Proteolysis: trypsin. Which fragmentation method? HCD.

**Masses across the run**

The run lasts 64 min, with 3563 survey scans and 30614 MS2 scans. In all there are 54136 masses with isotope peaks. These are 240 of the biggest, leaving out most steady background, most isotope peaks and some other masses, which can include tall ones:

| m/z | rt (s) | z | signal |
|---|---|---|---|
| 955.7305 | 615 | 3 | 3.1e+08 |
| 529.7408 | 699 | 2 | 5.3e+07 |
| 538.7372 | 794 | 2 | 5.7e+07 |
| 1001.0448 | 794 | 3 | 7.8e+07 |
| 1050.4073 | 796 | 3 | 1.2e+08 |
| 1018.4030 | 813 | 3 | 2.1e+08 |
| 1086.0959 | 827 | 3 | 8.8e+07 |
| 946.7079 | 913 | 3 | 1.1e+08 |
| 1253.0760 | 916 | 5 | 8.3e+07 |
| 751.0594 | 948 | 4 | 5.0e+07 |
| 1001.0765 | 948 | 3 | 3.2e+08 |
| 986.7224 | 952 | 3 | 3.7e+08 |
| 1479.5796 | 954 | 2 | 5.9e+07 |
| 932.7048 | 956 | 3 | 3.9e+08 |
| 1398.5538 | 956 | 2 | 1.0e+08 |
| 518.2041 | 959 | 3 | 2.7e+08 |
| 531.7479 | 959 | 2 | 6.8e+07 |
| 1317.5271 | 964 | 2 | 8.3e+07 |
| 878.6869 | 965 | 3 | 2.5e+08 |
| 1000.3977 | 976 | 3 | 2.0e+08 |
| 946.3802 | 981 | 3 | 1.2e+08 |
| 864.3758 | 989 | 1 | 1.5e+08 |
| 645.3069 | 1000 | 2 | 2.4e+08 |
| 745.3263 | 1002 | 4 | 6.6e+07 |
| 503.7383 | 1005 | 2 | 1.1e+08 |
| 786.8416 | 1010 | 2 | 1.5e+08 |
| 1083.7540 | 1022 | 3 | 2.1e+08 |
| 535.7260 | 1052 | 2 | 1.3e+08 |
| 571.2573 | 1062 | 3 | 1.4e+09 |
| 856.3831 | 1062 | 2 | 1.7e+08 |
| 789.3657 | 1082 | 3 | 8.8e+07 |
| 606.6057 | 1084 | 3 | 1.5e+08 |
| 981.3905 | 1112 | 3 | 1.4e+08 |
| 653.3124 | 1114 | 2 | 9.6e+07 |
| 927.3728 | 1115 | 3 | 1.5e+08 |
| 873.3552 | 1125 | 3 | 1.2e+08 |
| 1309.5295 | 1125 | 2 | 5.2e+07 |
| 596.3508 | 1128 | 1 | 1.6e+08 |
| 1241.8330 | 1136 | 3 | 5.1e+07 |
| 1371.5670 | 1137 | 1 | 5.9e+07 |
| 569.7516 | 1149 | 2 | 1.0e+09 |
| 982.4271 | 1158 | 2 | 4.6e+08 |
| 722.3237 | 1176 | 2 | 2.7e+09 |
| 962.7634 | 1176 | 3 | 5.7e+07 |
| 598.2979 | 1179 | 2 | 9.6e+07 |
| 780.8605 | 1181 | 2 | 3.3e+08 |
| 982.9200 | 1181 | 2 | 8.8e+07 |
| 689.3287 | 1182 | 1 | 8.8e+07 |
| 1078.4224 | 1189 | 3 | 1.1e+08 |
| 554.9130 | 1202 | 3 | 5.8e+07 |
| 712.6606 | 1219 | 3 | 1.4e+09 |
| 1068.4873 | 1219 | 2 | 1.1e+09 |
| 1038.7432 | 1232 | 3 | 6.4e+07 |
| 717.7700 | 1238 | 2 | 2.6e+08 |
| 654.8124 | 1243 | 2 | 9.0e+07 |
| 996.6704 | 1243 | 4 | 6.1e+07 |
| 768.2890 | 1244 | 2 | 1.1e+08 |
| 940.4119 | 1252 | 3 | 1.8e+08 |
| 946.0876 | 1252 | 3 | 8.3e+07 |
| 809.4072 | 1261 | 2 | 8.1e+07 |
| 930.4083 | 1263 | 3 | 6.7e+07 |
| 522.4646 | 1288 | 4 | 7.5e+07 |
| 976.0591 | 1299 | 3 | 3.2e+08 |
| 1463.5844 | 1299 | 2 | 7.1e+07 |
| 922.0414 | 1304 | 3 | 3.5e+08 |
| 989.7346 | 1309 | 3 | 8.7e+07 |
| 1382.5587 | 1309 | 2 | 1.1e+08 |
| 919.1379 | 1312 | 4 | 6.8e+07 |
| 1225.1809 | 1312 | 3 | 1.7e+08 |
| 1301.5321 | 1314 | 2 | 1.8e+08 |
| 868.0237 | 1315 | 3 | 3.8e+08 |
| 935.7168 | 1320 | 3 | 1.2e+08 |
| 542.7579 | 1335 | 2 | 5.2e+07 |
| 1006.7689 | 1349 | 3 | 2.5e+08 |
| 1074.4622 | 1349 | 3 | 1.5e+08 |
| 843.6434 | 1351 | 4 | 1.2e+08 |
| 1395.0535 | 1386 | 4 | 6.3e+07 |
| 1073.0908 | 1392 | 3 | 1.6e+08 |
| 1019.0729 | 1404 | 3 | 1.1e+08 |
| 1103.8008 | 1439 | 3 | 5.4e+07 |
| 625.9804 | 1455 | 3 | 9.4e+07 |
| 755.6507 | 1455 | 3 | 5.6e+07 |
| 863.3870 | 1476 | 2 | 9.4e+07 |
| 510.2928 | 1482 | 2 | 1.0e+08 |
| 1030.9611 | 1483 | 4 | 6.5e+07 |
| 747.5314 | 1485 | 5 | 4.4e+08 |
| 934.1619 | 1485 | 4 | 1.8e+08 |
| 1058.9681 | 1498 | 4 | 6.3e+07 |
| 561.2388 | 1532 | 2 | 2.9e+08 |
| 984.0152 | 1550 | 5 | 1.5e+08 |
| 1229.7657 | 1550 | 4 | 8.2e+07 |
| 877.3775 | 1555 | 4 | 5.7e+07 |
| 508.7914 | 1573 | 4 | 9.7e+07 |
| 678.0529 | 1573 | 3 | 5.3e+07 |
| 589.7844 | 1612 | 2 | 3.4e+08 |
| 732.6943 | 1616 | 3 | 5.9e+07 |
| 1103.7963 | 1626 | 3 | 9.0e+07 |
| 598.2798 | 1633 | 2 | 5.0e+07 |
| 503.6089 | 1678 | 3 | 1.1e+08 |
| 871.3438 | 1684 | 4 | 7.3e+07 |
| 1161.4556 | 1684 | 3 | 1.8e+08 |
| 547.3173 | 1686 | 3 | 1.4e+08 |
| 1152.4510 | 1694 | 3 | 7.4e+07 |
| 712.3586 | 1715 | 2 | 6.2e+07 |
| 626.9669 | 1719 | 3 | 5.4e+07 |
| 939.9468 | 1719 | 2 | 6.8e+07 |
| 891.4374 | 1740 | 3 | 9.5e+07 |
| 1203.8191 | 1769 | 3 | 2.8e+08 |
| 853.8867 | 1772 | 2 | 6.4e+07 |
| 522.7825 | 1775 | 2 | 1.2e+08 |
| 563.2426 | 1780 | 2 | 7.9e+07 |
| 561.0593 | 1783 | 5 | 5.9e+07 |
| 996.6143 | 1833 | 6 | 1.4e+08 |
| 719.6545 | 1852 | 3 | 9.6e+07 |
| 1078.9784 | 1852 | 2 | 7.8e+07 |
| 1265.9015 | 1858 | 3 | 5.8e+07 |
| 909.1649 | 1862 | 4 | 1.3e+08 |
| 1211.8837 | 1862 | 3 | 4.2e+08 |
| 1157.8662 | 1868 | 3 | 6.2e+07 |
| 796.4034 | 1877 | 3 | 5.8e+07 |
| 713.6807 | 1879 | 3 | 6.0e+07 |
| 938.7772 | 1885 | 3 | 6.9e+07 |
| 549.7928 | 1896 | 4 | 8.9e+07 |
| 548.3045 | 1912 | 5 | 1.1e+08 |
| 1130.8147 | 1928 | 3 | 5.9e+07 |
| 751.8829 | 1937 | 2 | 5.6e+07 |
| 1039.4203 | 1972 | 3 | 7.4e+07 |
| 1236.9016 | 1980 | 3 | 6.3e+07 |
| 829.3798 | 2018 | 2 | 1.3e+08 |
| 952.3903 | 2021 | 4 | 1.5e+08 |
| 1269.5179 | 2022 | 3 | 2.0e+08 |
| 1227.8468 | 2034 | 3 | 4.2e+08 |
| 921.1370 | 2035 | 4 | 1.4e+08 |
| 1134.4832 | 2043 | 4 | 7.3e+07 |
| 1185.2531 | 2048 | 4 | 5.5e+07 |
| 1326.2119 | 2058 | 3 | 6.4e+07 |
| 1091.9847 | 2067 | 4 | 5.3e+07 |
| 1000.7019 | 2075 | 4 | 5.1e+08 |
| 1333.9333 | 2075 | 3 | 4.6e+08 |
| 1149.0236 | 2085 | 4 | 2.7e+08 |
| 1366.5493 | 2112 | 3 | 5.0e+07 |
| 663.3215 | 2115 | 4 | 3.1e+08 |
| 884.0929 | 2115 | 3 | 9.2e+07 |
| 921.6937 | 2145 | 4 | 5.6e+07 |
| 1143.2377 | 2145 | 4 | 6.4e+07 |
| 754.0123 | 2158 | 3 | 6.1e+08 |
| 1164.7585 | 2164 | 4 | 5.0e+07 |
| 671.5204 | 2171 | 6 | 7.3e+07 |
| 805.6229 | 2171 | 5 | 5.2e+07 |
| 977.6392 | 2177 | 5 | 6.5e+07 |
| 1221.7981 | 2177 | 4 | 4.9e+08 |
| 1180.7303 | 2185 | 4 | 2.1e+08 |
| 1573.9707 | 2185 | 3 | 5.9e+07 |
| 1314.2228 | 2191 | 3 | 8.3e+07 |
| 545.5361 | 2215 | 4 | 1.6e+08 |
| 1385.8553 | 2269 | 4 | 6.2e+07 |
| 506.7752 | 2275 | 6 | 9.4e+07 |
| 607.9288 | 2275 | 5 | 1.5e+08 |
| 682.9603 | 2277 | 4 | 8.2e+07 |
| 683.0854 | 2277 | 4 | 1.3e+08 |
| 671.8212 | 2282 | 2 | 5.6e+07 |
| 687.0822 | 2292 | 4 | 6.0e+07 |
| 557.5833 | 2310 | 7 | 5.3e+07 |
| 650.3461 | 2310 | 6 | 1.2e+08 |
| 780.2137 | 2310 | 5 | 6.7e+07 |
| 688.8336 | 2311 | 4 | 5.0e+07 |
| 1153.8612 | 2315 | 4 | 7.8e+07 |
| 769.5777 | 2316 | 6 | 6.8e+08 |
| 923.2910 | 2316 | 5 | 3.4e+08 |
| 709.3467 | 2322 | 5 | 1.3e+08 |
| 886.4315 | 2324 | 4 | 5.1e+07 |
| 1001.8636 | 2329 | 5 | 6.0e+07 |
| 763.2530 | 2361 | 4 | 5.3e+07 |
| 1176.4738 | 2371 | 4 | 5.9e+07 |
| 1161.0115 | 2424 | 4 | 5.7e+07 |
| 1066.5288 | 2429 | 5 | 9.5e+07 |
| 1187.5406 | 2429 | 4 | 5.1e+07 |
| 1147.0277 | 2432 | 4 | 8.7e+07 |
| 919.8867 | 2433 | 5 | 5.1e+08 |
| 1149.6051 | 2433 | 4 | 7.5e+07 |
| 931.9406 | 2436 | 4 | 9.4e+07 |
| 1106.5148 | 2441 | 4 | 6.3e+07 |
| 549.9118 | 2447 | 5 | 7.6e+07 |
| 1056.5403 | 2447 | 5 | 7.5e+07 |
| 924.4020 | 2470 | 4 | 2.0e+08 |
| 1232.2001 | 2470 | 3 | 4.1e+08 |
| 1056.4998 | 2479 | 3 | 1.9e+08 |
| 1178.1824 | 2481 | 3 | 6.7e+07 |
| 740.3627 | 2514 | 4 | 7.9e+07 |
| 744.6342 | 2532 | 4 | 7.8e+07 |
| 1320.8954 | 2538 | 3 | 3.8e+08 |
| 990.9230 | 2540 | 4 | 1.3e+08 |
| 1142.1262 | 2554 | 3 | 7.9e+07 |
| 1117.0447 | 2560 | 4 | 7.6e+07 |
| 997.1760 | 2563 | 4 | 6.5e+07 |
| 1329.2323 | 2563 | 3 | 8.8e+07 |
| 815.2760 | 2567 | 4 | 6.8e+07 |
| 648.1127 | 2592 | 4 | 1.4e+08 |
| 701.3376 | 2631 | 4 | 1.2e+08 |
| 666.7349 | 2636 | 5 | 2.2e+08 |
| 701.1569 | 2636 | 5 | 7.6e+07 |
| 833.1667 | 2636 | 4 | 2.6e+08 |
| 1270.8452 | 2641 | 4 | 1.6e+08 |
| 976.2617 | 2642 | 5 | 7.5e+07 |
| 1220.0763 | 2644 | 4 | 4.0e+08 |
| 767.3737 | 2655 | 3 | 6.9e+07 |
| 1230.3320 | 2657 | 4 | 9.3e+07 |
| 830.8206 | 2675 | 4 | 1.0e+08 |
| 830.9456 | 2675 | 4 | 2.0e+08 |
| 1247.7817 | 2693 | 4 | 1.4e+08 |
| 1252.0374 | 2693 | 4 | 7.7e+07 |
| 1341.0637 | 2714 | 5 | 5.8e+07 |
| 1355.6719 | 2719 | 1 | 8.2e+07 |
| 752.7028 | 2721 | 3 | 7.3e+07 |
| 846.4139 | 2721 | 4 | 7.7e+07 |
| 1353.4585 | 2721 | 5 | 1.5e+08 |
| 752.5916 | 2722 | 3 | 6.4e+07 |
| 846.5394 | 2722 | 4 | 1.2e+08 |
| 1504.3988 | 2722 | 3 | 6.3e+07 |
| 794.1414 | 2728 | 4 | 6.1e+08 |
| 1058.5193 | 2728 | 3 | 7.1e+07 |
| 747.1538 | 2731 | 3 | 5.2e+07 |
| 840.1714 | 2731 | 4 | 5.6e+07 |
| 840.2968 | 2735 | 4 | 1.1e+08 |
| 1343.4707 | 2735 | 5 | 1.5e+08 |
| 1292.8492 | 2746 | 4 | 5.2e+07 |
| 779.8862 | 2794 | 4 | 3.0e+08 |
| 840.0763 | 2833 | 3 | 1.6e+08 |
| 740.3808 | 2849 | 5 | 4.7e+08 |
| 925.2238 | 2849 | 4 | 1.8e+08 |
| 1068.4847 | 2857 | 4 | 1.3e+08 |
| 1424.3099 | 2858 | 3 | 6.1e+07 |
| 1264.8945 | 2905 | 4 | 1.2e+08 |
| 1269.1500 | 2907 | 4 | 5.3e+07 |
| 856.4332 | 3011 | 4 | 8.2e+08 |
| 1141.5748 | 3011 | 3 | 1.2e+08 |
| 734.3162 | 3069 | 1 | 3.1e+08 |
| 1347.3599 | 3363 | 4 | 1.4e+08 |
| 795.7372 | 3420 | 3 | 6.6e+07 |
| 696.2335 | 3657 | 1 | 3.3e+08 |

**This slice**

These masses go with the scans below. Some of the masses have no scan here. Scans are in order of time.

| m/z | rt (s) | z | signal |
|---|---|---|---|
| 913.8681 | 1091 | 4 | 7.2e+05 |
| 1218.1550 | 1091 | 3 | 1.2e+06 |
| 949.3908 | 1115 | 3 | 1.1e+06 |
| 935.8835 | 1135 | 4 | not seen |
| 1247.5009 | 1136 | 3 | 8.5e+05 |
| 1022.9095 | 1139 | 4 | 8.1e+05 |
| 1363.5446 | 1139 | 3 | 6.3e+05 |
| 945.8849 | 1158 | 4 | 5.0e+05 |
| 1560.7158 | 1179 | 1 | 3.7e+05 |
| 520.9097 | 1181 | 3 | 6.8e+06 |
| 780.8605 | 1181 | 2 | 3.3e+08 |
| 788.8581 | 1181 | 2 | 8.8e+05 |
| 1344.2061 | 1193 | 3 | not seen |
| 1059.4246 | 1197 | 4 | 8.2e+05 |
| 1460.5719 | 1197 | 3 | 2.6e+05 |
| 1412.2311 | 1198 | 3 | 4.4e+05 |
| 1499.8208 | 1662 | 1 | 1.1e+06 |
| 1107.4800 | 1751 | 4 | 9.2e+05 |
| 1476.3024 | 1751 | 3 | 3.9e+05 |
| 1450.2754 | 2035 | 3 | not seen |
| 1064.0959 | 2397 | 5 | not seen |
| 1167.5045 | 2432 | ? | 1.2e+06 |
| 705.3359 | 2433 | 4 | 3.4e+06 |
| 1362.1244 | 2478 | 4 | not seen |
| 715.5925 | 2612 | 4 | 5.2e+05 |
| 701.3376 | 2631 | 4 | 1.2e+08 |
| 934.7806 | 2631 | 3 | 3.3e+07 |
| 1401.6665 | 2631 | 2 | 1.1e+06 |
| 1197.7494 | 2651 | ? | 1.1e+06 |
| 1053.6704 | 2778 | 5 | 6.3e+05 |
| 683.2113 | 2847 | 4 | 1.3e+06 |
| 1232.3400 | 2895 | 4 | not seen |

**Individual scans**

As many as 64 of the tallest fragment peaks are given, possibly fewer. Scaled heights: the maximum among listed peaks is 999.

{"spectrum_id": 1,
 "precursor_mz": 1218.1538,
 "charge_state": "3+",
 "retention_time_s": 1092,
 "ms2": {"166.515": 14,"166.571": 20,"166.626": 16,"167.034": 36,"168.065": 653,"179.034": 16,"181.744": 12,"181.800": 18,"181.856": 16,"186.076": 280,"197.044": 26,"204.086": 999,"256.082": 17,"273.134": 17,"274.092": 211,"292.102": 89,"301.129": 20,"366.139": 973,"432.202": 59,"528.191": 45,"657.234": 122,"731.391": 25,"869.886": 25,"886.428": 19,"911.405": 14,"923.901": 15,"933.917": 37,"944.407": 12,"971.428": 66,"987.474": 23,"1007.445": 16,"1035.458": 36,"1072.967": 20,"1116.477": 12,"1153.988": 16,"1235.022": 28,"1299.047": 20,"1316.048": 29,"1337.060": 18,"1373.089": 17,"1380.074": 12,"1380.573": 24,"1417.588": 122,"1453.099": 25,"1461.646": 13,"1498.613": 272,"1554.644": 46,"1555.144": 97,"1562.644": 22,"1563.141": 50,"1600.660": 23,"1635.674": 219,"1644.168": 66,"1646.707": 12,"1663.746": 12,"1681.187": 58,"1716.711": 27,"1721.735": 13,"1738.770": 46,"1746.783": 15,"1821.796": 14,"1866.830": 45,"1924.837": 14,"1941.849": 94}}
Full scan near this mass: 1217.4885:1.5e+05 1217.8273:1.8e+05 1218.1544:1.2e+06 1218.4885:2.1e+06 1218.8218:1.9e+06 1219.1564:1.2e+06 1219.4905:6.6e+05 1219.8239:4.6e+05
Best match: HYTNSSQDVTVPC[Carbamidomethyl]R carrying about 1988 Da of N-glycan of unsettled composition, taking the precursor as the M+1 isotope peak
Probability: 0.90
Could also be: none
Assigned peaks: 432.20 = y(3), 731.39 = y(6), 301.13 = b(2), 1116.48 = b(10)-NH3, 273.13 = a(2), 168.07 = HexNAc-2H2O, 186.08 = HexNAc-H2O, 204.09 = HexNAc, 366.14 = HexHexNAc, 528.19 = Hex2HexNAc, 933.92 = Y1++, 1035.46 = Y2++, 1663.75 = Y0, 1866.83 = Y1

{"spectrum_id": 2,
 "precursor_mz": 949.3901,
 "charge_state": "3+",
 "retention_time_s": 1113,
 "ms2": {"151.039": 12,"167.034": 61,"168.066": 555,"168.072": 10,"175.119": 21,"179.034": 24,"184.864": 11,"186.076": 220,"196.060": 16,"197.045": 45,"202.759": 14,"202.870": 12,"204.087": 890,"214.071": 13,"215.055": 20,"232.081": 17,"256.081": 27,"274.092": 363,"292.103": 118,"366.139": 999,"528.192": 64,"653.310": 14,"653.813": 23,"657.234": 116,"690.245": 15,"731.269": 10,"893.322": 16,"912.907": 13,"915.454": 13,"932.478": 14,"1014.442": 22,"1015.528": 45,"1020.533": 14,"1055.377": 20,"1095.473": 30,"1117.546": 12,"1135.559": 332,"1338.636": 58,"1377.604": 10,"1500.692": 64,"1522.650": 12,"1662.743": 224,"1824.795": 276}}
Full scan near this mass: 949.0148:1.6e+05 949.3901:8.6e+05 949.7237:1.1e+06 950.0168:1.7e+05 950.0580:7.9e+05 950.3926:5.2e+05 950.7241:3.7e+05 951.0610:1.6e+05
Best match: none found

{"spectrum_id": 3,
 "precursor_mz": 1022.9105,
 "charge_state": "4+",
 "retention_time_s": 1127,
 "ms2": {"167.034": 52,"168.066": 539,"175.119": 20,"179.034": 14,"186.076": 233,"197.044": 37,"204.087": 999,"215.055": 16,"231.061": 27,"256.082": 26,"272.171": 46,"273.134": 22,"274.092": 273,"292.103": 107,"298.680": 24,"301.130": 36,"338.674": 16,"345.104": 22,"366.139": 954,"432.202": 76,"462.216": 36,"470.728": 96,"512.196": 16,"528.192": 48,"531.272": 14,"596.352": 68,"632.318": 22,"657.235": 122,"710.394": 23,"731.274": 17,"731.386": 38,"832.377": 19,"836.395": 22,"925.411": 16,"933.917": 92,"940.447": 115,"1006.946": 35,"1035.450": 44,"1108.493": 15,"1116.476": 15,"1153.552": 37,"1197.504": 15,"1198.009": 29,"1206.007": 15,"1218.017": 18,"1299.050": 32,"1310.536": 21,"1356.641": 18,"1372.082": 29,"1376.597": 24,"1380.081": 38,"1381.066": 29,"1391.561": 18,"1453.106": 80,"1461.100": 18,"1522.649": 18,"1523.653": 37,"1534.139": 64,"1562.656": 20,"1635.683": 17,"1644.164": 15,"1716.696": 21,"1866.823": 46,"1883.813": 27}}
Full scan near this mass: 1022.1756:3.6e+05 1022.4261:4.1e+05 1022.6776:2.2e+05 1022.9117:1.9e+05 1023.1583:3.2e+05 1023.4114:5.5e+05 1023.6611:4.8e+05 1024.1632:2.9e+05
Best match: HYTN[Glycan:HexNAc5Hex6Fuc1NeuAc1]SSQDVTVPC[Carbamidomethyl]R
Probability: 0.90
Could also be: none
Assigned peaks: 175.12 = y(1), 432.20 = y(3), 531.27 = y(4), 632.32 = y(5), 731.39 = y(6), 301.13 = b(2), 273.13 = a(2), 168.07 = HexNAc-2H2O, 186.08 = HexNAc-H2O, 204.09 = HexNAc, 274.09 = NeuAc-H2O, 292.10 = NeuAc, 366.14 = HexHexNAc, 512.20 = HexHexNAcFuc, 528.19 = Hex2HexNAc, 657.24 = HexHexNAcNeuAc, 832.38 = Y0++, 933.92 = Y1++, 1006.95 = Y1+Fuc++, 1035.45 = Y2++, 1108.49 = Y2+Fuc++, 1197.50 = Y4++, 1866.82 = Y1, 1198.01 = Y4++ M+1

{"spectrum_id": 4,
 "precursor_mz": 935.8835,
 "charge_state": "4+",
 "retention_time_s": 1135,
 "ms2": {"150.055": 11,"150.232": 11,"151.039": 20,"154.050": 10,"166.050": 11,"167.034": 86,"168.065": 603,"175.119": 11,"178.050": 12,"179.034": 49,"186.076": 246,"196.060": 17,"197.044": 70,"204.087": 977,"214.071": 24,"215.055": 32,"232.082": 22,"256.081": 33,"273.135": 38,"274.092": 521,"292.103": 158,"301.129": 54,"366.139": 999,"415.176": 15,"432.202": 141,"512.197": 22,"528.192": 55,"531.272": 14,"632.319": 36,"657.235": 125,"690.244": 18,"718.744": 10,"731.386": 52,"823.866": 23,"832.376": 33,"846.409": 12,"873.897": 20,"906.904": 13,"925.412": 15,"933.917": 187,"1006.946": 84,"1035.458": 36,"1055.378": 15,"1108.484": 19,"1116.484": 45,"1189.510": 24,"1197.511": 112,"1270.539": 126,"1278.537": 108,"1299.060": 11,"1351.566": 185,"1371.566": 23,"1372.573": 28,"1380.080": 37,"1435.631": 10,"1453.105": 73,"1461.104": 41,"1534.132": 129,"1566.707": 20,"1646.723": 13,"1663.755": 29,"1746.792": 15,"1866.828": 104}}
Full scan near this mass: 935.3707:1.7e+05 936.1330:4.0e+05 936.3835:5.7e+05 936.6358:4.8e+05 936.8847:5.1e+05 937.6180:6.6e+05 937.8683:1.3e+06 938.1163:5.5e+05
Best match: HYTNSSQDVTVPC[Carbamidomethyl]R with an N-glycan of about 2077 Da, composition not settled
Probability: 0.90
Could also be: none
Assigned peaks: 175.12 = y(1), 432.20 = y(3), 531.27 = y(4), 632.32 = y(5), 731.39 = y(6), 846.41 = y(7), 301.13 = b(2), 415.18 = y(3)-NH3, 273.14 = a(2), 168.07 = HexNAc-2H2O, 186.08 = HexNAc-H2O, 204.09 = HexNAc, 366.14 = HexHexNAc, 512.20 = HexHexNAcFuc, 528.19 = Hex2HexNAc, 832.38 = Y0++, 933.92 = Y1++, 1006.95 = Y1+Fuc++, 1035.46 = Y2++, 1108.48 = Y2+Fuc++, 1116.48 = Y3++, 1197.51 = Y4++, 1278.54 = Y5++, 1663.76 = Y0, 1866.83 = Y1

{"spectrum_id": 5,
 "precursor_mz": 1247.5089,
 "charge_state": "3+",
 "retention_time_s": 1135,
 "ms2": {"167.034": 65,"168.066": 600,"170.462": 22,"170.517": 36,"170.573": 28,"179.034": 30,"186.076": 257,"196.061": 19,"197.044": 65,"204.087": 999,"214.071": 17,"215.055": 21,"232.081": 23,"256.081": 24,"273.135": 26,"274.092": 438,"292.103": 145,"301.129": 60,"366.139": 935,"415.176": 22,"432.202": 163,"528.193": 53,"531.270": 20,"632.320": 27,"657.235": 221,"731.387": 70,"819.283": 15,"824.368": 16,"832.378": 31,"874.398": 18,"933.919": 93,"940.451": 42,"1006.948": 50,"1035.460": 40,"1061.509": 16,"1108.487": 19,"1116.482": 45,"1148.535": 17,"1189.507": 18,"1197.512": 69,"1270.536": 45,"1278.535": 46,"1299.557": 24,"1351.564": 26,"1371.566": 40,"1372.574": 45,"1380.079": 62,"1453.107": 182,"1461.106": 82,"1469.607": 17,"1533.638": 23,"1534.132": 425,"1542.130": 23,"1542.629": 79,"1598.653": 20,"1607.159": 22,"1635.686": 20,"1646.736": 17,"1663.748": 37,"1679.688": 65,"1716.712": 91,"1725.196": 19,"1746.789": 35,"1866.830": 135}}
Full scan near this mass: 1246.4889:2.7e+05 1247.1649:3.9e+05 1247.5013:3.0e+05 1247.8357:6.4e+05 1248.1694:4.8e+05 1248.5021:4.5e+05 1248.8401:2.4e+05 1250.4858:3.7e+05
Best match: HYTNSSQDVTVPC[Carbamidomethyl]R, glycosylated (about 2077 Da of glycan, composition uncertain)
Probability: 0.90
Could also be: none
Assigned peaks: 432.20 = y(3), 531.27 = y(4), 632.32 = y(5), 731.39 = y(6), 1061.51 = y(9), 1148.54 = y(10), 301.13 = b(2), 415.18 = y(3)-NH3, 273.14 = a(2), 168.07 = HexNAc-2H2O, 186.08 = HexNAc-H2O, 204.09 = HexNAc, 366.14 = HexHexNAc, 528.19 = Hex2HexNAc, 832.38 = Y0++, 933.92 = Y1++, 1006.95 = Y1+Fuc++, 1035.46 = Y2++, 1108.49 = Y2+Fuc++, 1197.51 = Y4++, 1278.54 = Y5++, 1663.75 = Y0, 1866.83 = Y1

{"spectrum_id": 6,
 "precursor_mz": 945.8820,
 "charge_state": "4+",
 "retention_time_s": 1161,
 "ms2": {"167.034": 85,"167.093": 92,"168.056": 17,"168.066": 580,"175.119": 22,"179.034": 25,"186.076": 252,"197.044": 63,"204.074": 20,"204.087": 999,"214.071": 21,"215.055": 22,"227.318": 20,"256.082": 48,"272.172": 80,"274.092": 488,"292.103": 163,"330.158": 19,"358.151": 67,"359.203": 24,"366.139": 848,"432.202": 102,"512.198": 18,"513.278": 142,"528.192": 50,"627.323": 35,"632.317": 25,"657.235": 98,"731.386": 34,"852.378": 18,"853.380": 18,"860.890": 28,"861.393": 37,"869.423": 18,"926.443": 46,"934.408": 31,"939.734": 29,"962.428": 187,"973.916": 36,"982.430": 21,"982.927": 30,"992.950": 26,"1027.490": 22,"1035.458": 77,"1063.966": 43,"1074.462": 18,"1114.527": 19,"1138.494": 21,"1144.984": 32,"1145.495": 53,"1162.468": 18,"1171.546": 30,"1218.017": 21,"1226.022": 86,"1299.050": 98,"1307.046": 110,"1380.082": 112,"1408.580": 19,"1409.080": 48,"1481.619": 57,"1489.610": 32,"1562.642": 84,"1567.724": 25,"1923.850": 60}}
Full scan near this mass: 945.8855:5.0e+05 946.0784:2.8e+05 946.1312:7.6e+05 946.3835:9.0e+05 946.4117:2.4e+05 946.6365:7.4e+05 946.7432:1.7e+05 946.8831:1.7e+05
Best match: no peptide assigned

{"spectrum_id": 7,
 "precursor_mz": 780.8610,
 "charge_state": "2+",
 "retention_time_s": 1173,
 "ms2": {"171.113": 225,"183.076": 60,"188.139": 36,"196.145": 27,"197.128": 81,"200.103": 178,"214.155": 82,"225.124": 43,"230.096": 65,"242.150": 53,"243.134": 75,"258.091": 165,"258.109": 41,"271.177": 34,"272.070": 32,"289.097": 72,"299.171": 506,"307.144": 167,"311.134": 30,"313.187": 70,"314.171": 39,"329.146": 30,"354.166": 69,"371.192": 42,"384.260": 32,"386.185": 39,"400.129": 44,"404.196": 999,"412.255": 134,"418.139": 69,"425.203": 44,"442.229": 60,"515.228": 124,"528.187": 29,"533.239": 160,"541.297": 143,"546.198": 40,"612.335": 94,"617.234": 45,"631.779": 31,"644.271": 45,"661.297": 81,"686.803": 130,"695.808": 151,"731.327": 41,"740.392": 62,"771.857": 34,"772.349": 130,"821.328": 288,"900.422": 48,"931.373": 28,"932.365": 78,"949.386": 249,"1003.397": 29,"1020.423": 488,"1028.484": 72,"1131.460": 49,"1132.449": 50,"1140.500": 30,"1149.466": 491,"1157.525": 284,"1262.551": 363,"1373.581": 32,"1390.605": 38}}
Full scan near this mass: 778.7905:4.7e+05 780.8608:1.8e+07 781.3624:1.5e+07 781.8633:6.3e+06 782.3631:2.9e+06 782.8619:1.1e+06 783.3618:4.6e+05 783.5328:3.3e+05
Best match: VAQLEAQC[Carbamidomethyl]QEPC[Carbamidomethyl]K
Probability: 0.99
Could also be: none
Assigned peaks: 307.14 = y(2), 404.20 = y(3), 533.24 = y(4), 661.30 = y(5), 821.33 = y(6), 949.39 = y(7), 1020.42 = y(8), 1149.47 = y(9), 1262.55 = y(10), 631.78 = y(10)++, 1390.61 = y(11), 695.81 = y(11)++, 731.33 = y(12)++, 171.11 = b(2), 299.17 = b(3), 412.26 = b(4), 541.30 = b(5), 612.34 = b(6), 740.39 = b(7), 900.42 = b(8), 1028.48 = b(9), 1157.53 = b(10), 386.19 = y(3)-H2O, 515.23 = y(4)-H2O, 644.27 = y(5)-NH3, 931.37 = y(7)-H2O, 932.37 = y(7)-NH3, 1003.40 = y(8)-NH3, 1131.46 = y(9)-H2O, 1132.45 = y(9)-NH3, 1373.58 = y(11)-NH3, 686.80 = y(11)-H2O++, 1140.50 = b(10)-NH3, 271.18 = a(3), 384.26 = a(4), 771.86 = precursor-H2O++, 772.35 = precursor-NH3++, 200.10 = int(AQ), 214.16 = int(QL-CO), 225.12 = int(LE-H2O), 230.10 = int(PC[Carbamidomethyl]-CO), 242.15 = int(QL), 243.13 = int(LE), 258.09 = int(PC[Carbamidomethyl]), 258.11 = int(QE), 289.10 = int(QC[Carbamidomethyl]), 311.13 = int(EAQ-H2O), 313.19 = int(AQL), 314.17 = int(LEA), 329.15 = int(EAQ), 371.19 = int(QLE), 400.13 = int(C[Carbamidomethyl]QE-H2O), 418.14 = int(C[Carbamidomethyl]QE), 442.23 = int(AQLE), 546.20 = int(QC[Carbamidomethyl]QE)

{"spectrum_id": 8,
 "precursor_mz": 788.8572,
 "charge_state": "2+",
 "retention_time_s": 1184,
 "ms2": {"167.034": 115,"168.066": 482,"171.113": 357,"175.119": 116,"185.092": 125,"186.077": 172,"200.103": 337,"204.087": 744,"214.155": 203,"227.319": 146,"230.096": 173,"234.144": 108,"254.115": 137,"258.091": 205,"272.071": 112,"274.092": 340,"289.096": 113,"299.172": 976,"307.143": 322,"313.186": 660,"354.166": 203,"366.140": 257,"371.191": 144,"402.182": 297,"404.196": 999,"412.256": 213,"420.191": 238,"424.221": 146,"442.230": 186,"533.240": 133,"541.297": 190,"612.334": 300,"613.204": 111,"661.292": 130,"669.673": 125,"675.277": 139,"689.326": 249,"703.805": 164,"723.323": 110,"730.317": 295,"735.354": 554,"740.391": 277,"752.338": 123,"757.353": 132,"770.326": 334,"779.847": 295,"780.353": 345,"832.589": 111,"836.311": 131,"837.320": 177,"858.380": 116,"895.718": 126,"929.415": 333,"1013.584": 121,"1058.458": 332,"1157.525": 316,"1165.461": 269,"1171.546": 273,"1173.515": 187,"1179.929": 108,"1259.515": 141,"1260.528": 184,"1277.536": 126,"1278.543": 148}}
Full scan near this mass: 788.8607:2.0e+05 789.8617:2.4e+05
Best match: VAQLEAQC[Carbamidomethyl]QEP[Oxidation]C[Carbamidomethyl]K
Probability: 0.35
Could also be: other (0.65)
Assigned peaks: 307.14 = y(2), 420.19 = y(3), 837.32 = y(6), 1165.46 = y(9), 1278.54 = y(10), 703.81 = y(11)++, 171.11 = b(2), 299.17 = b(3), 412.26 = b(4), 541.30 = b(5), 612.33 = b(6), 740.39 = b(7), 1157.53 = b(10), 402.18 = y(3)-H2O, 1260.53 = y(10)-H2O, 730.32 = y(12)-H2O++, 779.85 = precursor-H2O++, 313.19 = int(AQL), 371.19 = int(QLE), 442.23 = int(AQLE), 780.35 = precursor-H2O++ M+1

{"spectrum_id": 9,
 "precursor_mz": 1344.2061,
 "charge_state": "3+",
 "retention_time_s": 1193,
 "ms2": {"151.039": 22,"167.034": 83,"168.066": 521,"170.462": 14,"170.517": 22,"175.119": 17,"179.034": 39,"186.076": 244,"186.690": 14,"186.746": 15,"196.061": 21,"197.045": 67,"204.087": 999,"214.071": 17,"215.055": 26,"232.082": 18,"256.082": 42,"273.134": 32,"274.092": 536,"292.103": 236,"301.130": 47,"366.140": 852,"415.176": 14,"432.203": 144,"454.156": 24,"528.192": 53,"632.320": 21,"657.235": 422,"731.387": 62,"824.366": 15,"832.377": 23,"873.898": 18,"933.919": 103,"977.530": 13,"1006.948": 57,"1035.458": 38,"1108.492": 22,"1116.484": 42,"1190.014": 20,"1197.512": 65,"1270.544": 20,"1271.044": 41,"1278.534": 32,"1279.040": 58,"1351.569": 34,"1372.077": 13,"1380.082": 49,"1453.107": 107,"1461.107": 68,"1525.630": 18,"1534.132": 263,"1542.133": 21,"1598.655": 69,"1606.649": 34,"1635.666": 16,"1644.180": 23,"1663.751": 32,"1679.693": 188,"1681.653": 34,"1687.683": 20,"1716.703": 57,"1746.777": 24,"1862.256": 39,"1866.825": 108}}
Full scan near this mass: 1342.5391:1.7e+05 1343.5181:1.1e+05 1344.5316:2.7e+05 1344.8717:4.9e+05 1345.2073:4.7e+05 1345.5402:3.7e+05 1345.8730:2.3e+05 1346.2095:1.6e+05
Best match: HYTNSSQDVTVPC[Carbamidomethyl]R plus an N-glycan near 2367 Da; its composition is open
Probability: 0.90
Could also be: none
Assigned peaks: 175.12 = y(1), 432.20 = y(3), 632.32 = y(5), 731.39 = y(6), 301.13 = b(2), 415.18 = y(3)-NH3, 273.13 = a(2), 168.07 = HexNAc-2H2O, 186.08 = HexNAc-H2O, 204.09 = HexNAc, 274.09 = NeuAc-H2O, 292.10 = NeuAc, 366.14 = HexHexNAc, 528.19 = Hex2HexNAc, 657.24 = HexHexNAcNeuAc, 832.38 = Y0++, 933.92 = Y1++, 1035.46 = Y2++, 1116.48 = Y3++, 1197.51 = Y4++, 1278.53 = Y5++, 1663.75 = Y0, 1866.83 = Y1, 1279.04 = Y5++ M+1

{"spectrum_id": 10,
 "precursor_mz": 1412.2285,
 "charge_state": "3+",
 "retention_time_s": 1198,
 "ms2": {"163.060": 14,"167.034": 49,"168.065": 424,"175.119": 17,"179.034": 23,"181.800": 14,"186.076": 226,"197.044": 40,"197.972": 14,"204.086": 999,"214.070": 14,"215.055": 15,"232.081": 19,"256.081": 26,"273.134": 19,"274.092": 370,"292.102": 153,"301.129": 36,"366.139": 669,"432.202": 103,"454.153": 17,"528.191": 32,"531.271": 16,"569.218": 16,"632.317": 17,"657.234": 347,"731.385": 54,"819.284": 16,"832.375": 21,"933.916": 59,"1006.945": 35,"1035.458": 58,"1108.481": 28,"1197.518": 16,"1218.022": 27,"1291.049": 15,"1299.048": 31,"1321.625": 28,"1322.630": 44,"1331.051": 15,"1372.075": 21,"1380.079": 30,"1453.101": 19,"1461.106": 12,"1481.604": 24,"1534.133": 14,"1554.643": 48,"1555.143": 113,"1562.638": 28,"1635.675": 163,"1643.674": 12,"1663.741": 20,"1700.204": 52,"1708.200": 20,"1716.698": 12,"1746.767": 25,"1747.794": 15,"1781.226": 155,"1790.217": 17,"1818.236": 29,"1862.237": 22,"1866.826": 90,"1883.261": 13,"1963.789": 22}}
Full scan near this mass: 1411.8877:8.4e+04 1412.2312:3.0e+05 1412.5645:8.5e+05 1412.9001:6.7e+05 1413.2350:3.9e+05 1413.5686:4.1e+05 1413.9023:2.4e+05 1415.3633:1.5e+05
Best match: HYTNSSQDVTVPC[Carbamidomethyl]R carrying about 2571 Da of N-glycan of unsettled composition
Probability: 0.90
Could also be: none
Assigned peaks: 175.12 = y(1), 432.20 = y(3), 531.27 = y(4), 632.32 = y(5), 731.39 = y(6), 301.13 = b(2), 273.13 = a(2), 168.07 = HexNAc-2H2O, 186.08 = HexNAc-H2O, 204.09 = HexNAc, 274.09 = NeuAc-H2O, 292.10 = NeuAc, 366.14 = HexHexNAc, 528.19 = Hex2HexNAc, 657.23 = HexHexNAcNeuAc, 832.38 = Y0++, 933.92 = Y1++, 1006.95 = Y1+Fuc++, 1035.46 = Y2++, 1108.48 = Y2+Fuc++, 1197.52 = Y4++, 1663.74 = Y0, 1866.83 = Y1

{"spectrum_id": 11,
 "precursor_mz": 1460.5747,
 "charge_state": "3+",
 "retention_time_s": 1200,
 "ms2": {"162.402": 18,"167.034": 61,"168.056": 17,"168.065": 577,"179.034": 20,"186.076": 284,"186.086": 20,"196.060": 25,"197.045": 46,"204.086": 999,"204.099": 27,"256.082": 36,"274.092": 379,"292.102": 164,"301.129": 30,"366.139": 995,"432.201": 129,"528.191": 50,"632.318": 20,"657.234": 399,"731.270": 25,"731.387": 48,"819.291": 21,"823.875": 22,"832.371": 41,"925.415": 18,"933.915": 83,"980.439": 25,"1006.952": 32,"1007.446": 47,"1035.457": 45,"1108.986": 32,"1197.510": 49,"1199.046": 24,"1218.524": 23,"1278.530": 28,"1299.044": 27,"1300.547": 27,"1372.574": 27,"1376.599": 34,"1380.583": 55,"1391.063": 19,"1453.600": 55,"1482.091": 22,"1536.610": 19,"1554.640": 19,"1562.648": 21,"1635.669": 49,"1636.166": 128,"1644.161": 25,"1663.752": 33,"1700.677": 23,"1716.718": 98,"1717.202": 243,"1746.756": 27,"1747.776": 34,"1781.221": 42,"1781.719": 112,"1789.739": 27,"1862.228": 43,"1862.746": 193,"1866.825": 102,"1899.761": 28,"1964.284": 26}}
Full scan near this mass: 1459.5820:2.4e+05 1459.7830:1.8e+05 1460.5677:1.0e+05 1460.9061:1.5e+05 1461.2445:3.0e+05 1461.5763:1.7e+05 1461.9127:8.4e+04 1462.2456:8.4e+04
Best match: HYTN[Glycan:HexNAc5Hex6Fuc1NeuAc2]SSQDVTVPC[Carbamidomethyl]R
Probability: 0.90
Could also be: none
Assigned peaks: 432.20 = y(3), 632.32 = y(5), 731.39 = y(6), 301.13 = b(2), 168.07 = HexNAc-2H2O, 186.08 = HexNAc-H2O, 204.09 = HexNAc, 274.09 = NeuAc-H2O, 292.10 = NeuAc, 366.14 = HexHexNAc, 528.19 = Hex2HexNAc, 657.23 = HexHexNAcNeuAc, 832.37 = Y0++, 933.92 = Y1++, 1006.95 = Y1+Fuc++, 1035.46 = Y2++, 1197.51 = Y4++, 1278.53 = Y5++, 1663.75 = Y0, 1866.83 = Y1, 1007.45 = Y1+Fuc++ M+1

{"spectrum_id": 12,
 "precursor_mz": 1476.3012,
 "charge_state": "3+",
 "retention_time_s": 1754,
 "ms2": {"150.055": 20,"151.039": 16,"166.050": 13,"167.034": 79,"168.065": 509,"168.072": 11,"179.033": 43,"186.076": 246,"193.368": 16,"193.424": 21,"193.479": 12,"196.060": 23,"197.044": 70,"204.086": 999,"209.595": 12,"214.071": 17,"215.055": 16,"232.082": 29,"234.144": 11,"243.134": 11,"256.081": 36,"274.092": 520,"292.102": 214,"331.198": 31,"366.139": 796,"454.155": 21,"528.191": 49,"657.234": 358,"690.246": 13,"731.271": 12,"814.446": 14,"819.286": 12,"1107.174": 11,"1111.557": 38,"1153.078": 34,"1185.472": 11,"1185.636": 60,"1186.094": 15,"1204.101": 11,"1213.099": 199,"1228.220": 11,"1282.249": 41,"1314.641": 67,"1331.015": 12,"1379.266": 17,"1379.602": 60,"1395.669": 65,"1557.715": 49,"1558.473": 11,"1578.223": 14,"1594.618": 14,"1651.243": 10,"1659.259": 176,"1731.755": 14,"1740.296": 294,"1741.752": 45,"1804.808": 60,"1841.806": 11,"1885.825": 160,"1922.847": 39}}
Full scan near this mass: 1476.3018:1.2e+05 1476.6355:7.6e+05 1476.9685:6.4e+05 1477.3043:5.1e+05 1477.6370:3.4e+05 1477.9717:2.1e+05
Best match: LETTVN[Glycan:HexNAc4Hex5NeuAc2]YTDSQRPIC[Carbamidomethyl]LPSK
Probability: 0.90
Could also be: none
Assigned peaks: 234.14 = y(2), 331.20 = y(3), 814.45 = y(7), 1185.64 = y(10), 243.13 = b(2), 168.07 = HexNAc-2H2O, 186.08 = HexNAc-H2O, 204.09 = HexNAc, 274.09 = NeuAc-H2O, 292.10 = NeuAc, 366.14 = HexHexNAc, 528.19 = Hex2HexNAc, 657.23 = HexHexNAcNeuAc, 1111.56 = Y0++, 1213.10 = Y1++, 1314.64 = Y2++, 1395.67 = Y3++, 1557.72 = Y5++

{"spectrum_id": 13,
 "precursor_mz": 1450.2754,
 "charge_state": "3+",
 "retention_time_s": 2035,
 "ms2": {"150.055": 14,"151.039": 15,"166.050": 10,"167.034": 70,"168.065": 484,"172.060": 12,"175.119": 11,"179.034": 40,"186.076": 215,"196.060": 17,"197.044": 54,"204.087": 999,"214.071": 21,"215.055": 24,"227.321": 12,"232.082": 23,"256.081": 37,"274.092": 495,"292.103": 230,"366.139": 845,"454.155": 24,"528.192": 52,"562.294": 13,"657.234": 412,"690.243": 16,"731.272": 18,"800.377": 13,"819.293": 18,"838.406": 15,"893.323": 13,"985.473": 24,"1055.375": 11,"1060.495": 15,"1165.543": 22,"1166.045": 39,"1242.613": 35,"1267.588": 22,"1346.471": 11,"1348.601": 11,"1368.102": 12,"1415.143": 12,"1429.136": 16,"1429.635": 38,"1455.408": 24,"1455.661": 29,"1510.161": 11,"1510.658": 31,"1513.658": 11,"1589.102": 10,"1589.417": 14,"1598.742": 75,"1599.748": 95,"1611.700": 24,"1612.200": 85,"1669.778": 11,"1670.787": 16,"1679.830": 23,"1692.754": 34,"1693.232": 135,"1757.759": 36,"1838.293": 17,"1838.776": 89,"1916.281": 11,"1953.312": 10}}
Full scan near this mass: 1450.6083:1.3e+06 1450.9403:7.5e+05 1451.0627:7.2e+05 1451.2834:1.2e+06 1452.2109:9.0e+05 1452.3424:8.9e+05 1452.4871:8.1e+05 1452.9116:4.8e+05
Best match: ENLTAPGSDSAVFFEQGTTR plus an N-glycan near 2222 Da; its composition is open
Probability: 0.90
Could also be: none
Assigned peaks: 175.12 = y(1), 562.29 = y(5), 838.41 = y(7), 985.47 = y(8), 1242.61 = y(11), 1598.74 = y(15), 1669.78 = y(16), 168.07 = HexNAc-2H2O, 186.08 = HexNAc-H2O, 204.09 = HexNAc, 274.09 = NeuAc-H2O, 292.10 = NeuAc, 366.14 = HexHexNAc, 528.19 = Hex2HexNAc, 657.23 = HexHexNAcNeuAc, 1165.54 = Y1++, 1429.14 = Y4++, 1510.16 = Y5++, 1166.05 = Y1++ M+1, 1429.64 = Y4++ M+1, 1510.66 = Y5++ M+1, 1599.75 = y(15) M+1, 1670.79 = y(16) M+1

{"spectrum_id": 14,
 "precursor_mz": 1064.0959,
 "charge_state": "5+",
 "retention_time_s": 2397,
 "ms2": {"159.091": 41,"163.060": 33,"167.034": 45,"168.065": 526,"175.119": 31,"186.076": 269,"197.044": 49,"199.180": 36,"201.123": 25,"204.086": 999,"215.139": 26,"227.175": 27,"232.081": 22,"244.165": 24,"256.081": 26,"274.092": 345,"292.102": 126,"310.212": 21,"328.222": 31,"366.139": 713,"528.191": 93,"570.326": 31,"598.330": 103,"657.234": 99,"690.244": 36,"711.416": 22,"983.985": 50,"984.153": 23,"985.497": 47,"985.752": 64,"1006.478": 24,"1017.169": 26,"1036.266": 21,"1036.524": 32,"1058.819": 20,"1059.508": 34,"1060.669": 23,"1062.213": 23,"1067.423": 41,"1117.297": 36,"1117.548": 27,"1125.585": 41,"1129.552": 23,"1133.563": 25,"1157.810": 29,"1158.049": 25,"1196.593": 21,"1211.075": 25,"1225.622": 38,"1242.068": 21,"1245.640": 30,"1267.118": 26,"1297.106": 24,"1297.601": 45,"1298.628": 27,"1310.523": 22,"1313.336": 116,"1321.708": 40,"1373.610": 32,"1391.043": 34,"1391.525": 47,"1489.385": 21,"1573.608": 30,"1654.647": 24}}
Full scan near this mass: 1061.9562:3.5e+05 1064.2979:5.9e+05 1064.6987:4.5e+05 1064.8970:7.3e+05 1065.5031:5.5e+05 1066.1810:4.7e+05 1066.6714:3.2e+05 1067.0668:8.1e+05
Best match: unassigned

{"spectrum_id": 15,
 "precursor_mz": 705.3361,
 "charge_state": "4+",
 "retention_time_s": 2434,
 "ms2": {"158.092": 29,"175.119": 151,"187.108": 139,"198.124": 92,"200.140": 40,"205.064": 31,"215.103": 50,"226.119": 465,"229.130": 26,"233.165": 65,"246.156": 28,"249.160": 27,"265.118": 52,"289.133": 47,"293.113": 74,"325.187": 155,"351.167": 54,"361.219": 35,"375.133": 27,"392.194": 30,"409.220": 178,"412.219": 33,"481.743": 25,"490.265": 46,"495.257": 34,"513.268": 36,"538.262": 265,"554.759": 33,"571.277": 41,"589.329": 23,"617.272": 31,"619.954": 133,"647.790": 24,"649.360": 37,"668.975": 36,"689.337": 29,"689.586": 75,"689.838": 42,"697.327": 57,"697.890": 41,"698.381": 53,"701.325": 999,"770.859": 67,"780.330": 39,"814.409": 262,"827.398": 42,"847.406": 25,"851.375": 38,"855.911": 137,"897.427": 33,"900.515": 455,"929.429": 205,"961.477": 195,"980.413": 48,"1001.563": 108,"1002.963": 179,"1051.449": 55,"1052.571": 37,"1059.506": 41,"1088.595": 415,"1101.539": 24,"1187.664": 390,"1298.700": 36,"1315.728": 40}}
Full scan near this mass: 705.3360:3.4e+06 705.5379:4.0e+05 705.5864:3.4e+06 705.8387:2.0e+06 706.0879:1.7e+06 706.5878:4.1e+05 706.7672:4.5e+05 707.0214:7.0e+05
Best match: DVC[Carbamidomethyl]KNYAEAKDVFLGM[Oxidation]FLYEYAR
Probability: 0.99
Could also be: none
Assigned peaks: 175.12 = y(1), 246.16 = y(2), 409.22 = y(3), 538.26 = y(4), 701.33 = y(5), 351.17 = y(5)++, 814.41 = y(6), 961.48 = y(7), 554.76 = y(8)++, 1101.54 = y(18)++, 215.10 = b(2), 375.13 = b(3), 617.27 = b(5), 780.33 = b(6), 851.38 = b(7), 980.41 = b(8), 1051.45 = b(9), 647.79 = b(11)++, 697.33 = b(12)++, 770.86 = b(13)++, 827.40 = b(14)++, 855.91 = b(15)++, 929.43 = b(16)++, 619.95 = b(16)+++, 1002.96 = b(17)++, 668.98 = b(17)+++, 1059.51 = b(18)++, 158.09 = y(1)-NH3, 229.13 = y(2)-NH3, 392.19 = y(3)-NH3, 847.41 = b(15)-NH3++, 187.11 = a(2), 689.34 = precursor-CH4SO++++, 200.14 = int(AK), 205.06 = int(GM[Oxidation]), 265.12 = int(YE-CO), 289.13 = int(C[Carbamidomethyl]K), 293.11 = int(YE), 490.27 = int(KDVF), 689.59 = precursor-CH4SO++++ M+1, 689.84 = precursor-CH4SO++++ M+2

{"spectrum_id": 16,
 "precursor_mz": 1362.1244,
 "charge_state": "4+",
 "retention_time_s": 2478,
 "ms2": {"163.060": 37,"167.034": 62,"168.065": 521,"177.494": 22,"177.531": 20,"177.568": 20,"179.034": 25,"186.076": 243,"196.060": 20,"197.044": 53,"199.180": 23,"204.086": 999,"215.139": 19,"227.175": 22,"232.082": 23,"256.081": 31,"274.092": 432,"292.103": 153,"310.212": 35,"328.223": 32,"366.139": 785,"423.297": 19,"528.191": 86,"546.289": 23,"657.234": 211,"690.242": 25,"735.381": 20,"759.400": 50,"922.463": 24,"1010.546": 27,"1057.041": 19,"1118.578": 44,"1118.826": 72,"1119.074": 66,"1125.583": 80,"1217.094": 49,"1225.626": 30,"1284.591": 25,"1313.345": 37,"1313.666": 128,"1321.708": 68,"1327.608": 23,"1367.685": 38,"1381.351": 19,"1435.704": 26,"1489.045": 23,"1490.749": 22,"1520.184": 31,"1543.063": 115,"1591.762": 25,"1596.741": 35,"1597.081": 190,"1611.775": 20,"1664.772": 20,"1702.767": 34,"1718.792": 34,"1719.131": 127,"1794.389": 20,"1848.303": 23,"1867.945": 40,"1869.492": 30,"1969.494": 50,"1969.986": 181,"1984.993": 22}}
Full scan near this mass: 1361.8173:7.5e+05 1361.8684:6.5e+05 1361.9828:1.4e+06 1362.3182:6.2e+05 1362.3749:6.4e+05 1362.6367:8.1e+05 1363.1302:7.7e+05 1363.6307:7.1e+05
Best match: no reliable match

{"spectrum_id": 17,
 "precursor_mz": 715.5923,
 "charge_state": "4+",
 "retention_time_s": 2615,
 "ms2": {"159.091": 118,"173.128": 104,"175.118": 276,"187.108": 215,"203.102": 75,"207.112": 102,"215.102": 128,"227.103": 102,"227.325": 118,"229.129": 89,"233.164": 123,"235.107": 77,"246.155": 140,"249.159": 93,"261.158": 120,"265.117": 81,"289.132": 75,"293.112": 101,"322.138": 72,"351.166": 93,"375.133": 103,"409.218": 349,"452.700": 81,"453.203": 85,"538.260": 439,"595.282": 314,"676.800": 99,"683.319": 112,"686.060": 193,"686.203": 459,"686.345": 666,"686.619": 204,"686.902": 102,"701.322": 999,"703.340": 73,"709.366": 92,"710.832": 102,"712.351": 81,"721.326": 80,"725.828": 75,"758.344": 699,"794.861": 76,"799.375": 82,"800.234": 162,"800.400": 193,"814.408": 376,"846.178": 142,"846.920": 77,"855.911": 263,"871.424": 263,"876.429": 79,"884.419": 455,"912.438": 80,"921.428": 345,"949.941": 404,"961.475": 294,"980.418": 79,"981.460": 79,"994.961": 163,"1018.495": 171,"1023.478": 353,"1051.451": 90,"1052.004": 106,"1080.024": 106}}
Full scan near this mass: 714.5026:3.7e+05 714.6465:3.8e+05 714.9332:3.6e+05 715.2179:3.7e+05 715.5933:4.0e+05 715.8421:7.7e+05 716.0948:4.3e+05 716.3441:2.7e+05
Compared with scan 15, this peptide measures about 41.02 Da heavier. Recurring here: that scan's y(1), y(2), y(3), y(4), y(5), y(5)++, y(6) and y(7). Shifted by that mass, divided by the ion's charge: scan 15's b(16)++ to 949.94, b(17)++ to 1023.48, b(18)++ to 1080.02.
Best match: DVC[Carbamidomethyl]KNYAEAK[Carbamidomethyl]DVFLGMFLYEYAR
Probability: 0.60
Could also be: DVC[Carbamidomethyl]KNYAEAKD[Carbamidomethyl]VFLGMFLYEYAR (0.10); other (0.30)
Assigned peaks for the leading candidate: 175.12 = y(1), 246.16 = y(2), 409.22 = y(3), 538.26 = y(4), 701.32 = y(5), 351.17 = y(5)++, 814.41 = y(6), 961.48 = y(7), 215.10 = b(2), 375.13 = b(3), 980.42 = b(8), 1051.45 = b(9), 725.83 = b(12)++, 799.38 = b(13)++, 855.91 = b(14)++, 884.42 = b(15)++, 949.94 = b(16)++, 1023.48 = b(17)++, 1080.02 = b(18)++, 229.13 = y(2)-NH3, 683.32 = y(5)-H2O, 187.11 = a(2), 207.11 = int(YA-CO), 233.16 = int(FL-CO), 235.11 = int(YA), 261.16 = int(FL), 265.12 = int(YE-CO), 289.13 = int(C[Carbamidomethyl]K), 293.11 = int(YE)

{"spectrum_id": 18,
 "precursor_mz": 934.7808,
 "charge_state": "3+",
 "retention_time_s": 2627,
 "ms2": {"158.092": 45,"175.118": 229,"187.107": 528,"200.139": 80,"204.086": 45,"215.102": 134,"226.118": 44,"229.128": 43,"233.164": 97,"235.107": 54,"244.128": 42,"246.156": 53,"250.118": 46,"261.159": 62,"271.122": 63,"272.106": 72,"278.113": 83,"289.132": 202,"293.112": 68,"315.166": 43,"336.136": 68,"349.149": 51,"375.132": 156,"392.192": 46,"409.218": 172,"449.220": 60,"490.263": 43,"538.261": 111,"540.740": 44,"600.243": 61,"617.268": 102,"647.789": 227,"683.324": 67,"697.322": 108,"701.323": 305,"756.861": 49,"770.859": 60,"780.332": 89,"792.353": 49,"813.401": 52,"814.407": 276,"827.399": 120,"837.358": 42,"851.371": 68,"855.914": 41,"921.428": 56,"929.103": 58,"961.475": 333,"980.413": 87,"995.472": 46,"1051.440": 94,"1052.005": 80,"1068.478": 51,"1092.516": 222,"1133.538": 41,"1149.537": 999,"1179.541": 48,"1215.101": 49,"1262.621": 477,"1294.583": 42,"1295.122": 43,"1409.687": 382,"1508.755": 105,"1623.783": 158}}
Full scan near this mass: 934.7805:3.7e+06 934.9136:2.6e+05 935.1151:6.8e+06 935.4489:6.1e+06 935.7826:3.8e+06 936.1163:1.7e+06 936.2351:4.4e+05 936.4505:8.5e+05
Compared with scan 15, this peptide measures about 15.99 Da lighter. Shared peaks include that scan's b(15)++, y(1), y(2), y(3), y(4), y(5), y(6) and y(7). Shifted by that mass, divided by the ion's charge: scan 15's b(16)++ to 921.43.
Best match: DVC[Carbamidomethyl]KNYAEAKDVFLGMFLYEYAR
Probability: 0.99
Could also be: none
Assigned peaks: 175.12 = y(1), 246.16 = y(2), 409.22 = y(3), 538.26 = y(4), 701.32 = y(5), 814.41 = y(6), 961.48 = y(7), 1092.52 = y(8), 1149.54 = y(9), 1262.62 = y(10), 1409.69 = y(11), 1508.76 = y(12), 1623.78 = y(13), 215.10 = b(2), 375.13 = b(3), 617.27 = b(5), 780.33 = b(6), 851.37 = b(7), 980.41 = b(8), 1051.44 = b(9), 1179.54 = b(10), 647.79 = b(11)++, 697.32 = b(12)++, 770.86 = b(13)++, 827.40 = b(14)++, 855.91 = b(15)++, 921.43 = b(16)++, 158.09 = y(1)-NH3, 229.13 = y(2)-NH3, 392.19 = y(3)-NH3, 600.24 = b(5)-NH3, 187.11 = a(2), 929.10 = precursor-NH3+++, 200.14 = int(AK), 233.16 = int(FL-CO), 235.11 = int(YA), 244.13 = int(KD), 250.12 = int(NY-CO), 261.16 = int(FL), 278.11 = int(NY), 289.13 = int(C[Carbamidomethyl]K), 293.11 = int(YE), 315.17 = int(AKD), 336.14 = int(GMF), 349.15 = int(NYA), 449.22 = int(FLGM), 490.26 = int(KDVF)

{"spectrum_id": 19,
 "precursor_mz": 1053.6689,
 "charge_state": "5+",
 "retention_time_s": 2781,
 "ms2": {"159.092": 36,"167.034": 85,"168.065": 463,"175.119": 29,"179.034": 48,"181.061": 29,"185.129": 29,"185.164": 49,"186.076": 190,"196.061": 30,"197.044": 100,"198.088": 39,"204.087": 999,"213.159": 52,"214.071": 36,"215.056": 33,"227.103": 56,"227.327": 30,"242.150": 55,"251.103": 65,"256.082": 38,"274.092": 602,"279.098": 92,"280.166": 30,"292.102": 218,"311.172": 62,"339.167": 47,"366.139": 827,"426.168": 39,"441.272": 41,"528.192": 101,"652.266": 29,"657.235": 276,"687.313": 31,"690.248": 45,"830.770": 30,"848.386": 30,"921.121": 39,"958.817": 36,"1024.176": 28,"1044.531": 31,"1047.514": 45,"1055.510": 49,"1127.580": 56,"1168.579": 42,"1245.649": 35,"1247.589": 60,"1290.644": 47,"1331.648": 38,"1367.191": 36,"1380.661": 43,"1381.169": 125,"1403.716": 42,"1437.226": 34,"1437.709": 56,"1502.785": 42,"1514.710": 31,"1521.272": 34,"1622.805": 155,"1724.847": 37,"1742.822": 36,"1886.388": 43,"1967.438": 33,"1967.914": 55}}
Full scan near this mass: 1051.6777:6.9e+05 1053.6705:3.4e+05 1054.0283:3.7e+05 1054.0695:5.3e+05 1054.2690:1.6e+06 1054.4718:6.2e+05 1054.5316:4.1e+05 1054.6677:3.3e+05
Best match: IVLDPSGSMNIYLVLDGSDSIGASNFTGAK plus an N-glycan near 2223 Da; its composition is open
Probability: 0.90
Could also be: none
Assigned peaks: 213.16 = b(2), 441.27 = b(4), 1127.58 = b(11), 1290.64 = b(12), 1403.72 = b(13), 1502.79 = b(14), 185.16 = a(2), 168.07 = HexNAc-2H2O, 186.08 = HexNAc-H2O, 204.09 = HexNAc, 366.14 = HexHexNAc, 528.19 = Hex2HexNAc, 1521.27 = Y0++, 1622.81 = Y1++, 1886.39 = Y4++, 1967.44 = Y5++, 242.15 = int(IGA)

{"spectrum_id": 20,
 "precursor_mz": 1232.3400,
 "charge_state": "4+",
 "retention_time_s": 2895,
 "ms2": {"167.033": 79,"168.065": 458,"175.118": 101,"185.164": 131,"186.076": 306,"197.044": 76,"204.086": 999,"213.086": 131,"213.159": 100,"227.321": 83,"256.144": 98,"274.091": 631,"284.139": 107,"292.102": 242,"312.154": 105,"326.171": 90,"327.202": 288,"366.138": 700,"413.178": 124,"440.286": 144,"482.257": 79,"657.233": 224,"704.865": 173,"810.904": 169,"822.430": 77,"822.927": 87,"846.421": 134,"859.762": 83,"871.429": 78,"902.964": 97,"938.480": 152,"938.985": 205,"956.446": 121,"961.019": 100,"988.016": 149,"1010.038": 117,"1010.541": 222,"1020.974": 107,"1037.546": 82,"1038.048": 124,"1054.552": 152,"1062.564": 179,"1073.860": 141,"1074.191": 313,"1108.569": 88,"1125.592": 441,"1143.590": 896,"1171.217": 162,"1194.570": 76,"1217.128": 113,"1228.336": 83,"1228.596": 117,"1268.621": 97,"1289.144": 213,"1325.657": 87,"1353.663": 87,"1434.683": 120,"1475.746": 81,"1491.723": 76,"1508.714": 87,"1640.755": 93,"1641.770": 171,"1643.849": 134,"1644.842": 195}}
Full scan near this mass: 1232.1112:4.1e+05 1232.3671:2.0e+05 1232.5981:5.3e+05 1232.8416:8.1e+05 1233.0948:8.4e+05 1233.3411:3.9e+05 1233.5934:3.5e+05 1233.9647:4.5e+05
Best match: no confident match

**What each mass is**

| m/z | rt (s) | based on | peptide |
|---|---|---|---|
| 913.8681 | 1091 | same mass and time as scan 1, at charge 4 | HYTNSSQDVTVPC[Carbamidomethyl]R carrying about 1988 Da of N-glycan of unsettled composition, taking the precursor as the M+1 isotope peak |
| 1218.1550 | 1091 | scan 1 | HYTNSSQDVTVPC[Carbamidomethyl]R, glycosylated (about 1988 Da of glycan, composition uncertain), taking the precursor as the M+1 isotope peak |
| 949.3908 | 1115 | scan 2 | unassigned |
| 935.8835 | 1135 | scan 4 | HYTNSSQDVTVPC[Carbamidomethyl]R plus an N-glycan near 2077 Da; its composition is open |
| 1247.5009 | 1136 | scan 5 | HYTNSSQDVTVPC[Carbamidomethyl]R carrying about 2077 Da of N-glycan of unsettled composition |
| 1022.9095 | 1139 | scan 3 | HYTN[Glycan:HexNAc5Hex6Fuc1NeuAc1]SSQDVTVPC[Carbamidomethyl]R |
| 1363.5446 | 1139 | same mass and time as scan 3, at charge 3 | HYTN[Glycan:HexNAc5Hex6Fuc1NeuAc1]SSQDVTVPC[Carbamidomethyl]R |
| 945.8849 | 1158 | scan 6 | unassigned |
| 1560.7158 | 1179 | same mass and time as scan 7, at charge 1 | VAQLEAQC[Carbamidomethyl]QEPC[Carbamidomethyl]K |
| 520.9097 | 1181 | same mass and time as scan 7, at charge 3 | VAQLEAQC[Carbamidomethyl]QEPC[Carbamidomethyl]K |
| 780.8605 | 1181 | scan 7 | VAQLEAQC[Carbamidomethyl]QEPC[Carbamidomethyl]K |
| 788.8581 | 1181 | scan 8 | VAQLEAQC[Carbamidomethyl]QEP[Oxidation]C[Carbamidomethyl]K (only a guess) |
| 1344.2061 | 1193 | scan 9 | HYTNSSQDVTVPC[Carbamidomethyl]R carrying about 2367 Da of N-glycan of unsettled composition |
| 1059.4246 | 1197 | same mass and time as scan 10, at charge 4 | HYTNSSQDVTVPC[Carbamidomethyl]R carrying about 2571 Da of N-glycan of unsettled composition |
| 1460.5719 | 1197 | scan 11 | HYTN[Glycan:HexNAc5Hex6Fuc1NeuAc2]SSQDVTVPC[Carbamidomethyl]R |
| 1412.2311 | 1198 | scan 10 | HYTNSSQDVTVPC[Carbamidomethyl]R carrying about 2571 Da of N-glycan of unsettled composition |
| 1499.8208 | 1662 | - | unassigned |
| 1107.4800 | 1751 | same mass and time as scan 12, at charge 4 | LETTVN[Glycan:HexNAc4Hex5NeuAc2]YTDSQRPIC[Carbamidomethyl]LPSK |
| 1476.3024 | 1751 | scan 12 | LETTVN[Glycan:HexNAc4Hex5NeuAc2]YTDSQRPIC[Carbamidomethyl]LPSK |
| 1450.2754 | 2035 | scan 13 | ENLTAPGSDSAVFFEQGTTR plus an N-glycan near 2222 Da; its composition is open |
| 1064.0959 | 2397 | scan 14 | unassigned |
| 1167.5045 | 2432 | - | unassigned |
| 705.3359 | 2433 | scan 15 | DVC[Carbamidomethyl]KNYAEAKDVFLGM[Oxidation]FLYEYAR |
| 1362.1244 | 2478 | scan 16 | unassigned |
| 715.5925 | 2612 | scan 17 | DVC[Carbamidomethyl]KNYAEAK[Carbamidomethyl]DVFLGMFLYEYAR (uncertain) |
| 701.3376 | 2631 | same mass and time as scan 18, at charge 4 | DVC[Carbamidomethyl]KNYAEAKDVFLGMFLYEYAR |
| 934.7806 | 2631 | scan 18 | DVC[Carbamidomethyl]KNYAEAKDVFLGMFLYEYAR |
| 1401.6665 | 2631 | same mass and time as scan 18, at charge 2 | DVC[Carbamidomethyl]KNYAEAKDVFLGMFLYEYAR |
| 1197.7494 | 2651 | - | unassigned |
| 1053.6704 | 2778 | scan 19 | IVLDPSGSMNIYLVLDGSDSIGASNFTGAK, glycosylated (about 2223 Da of glycan, composition uncertain) |
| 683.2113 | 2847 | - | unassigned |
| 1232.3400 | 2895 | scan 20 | unassigned |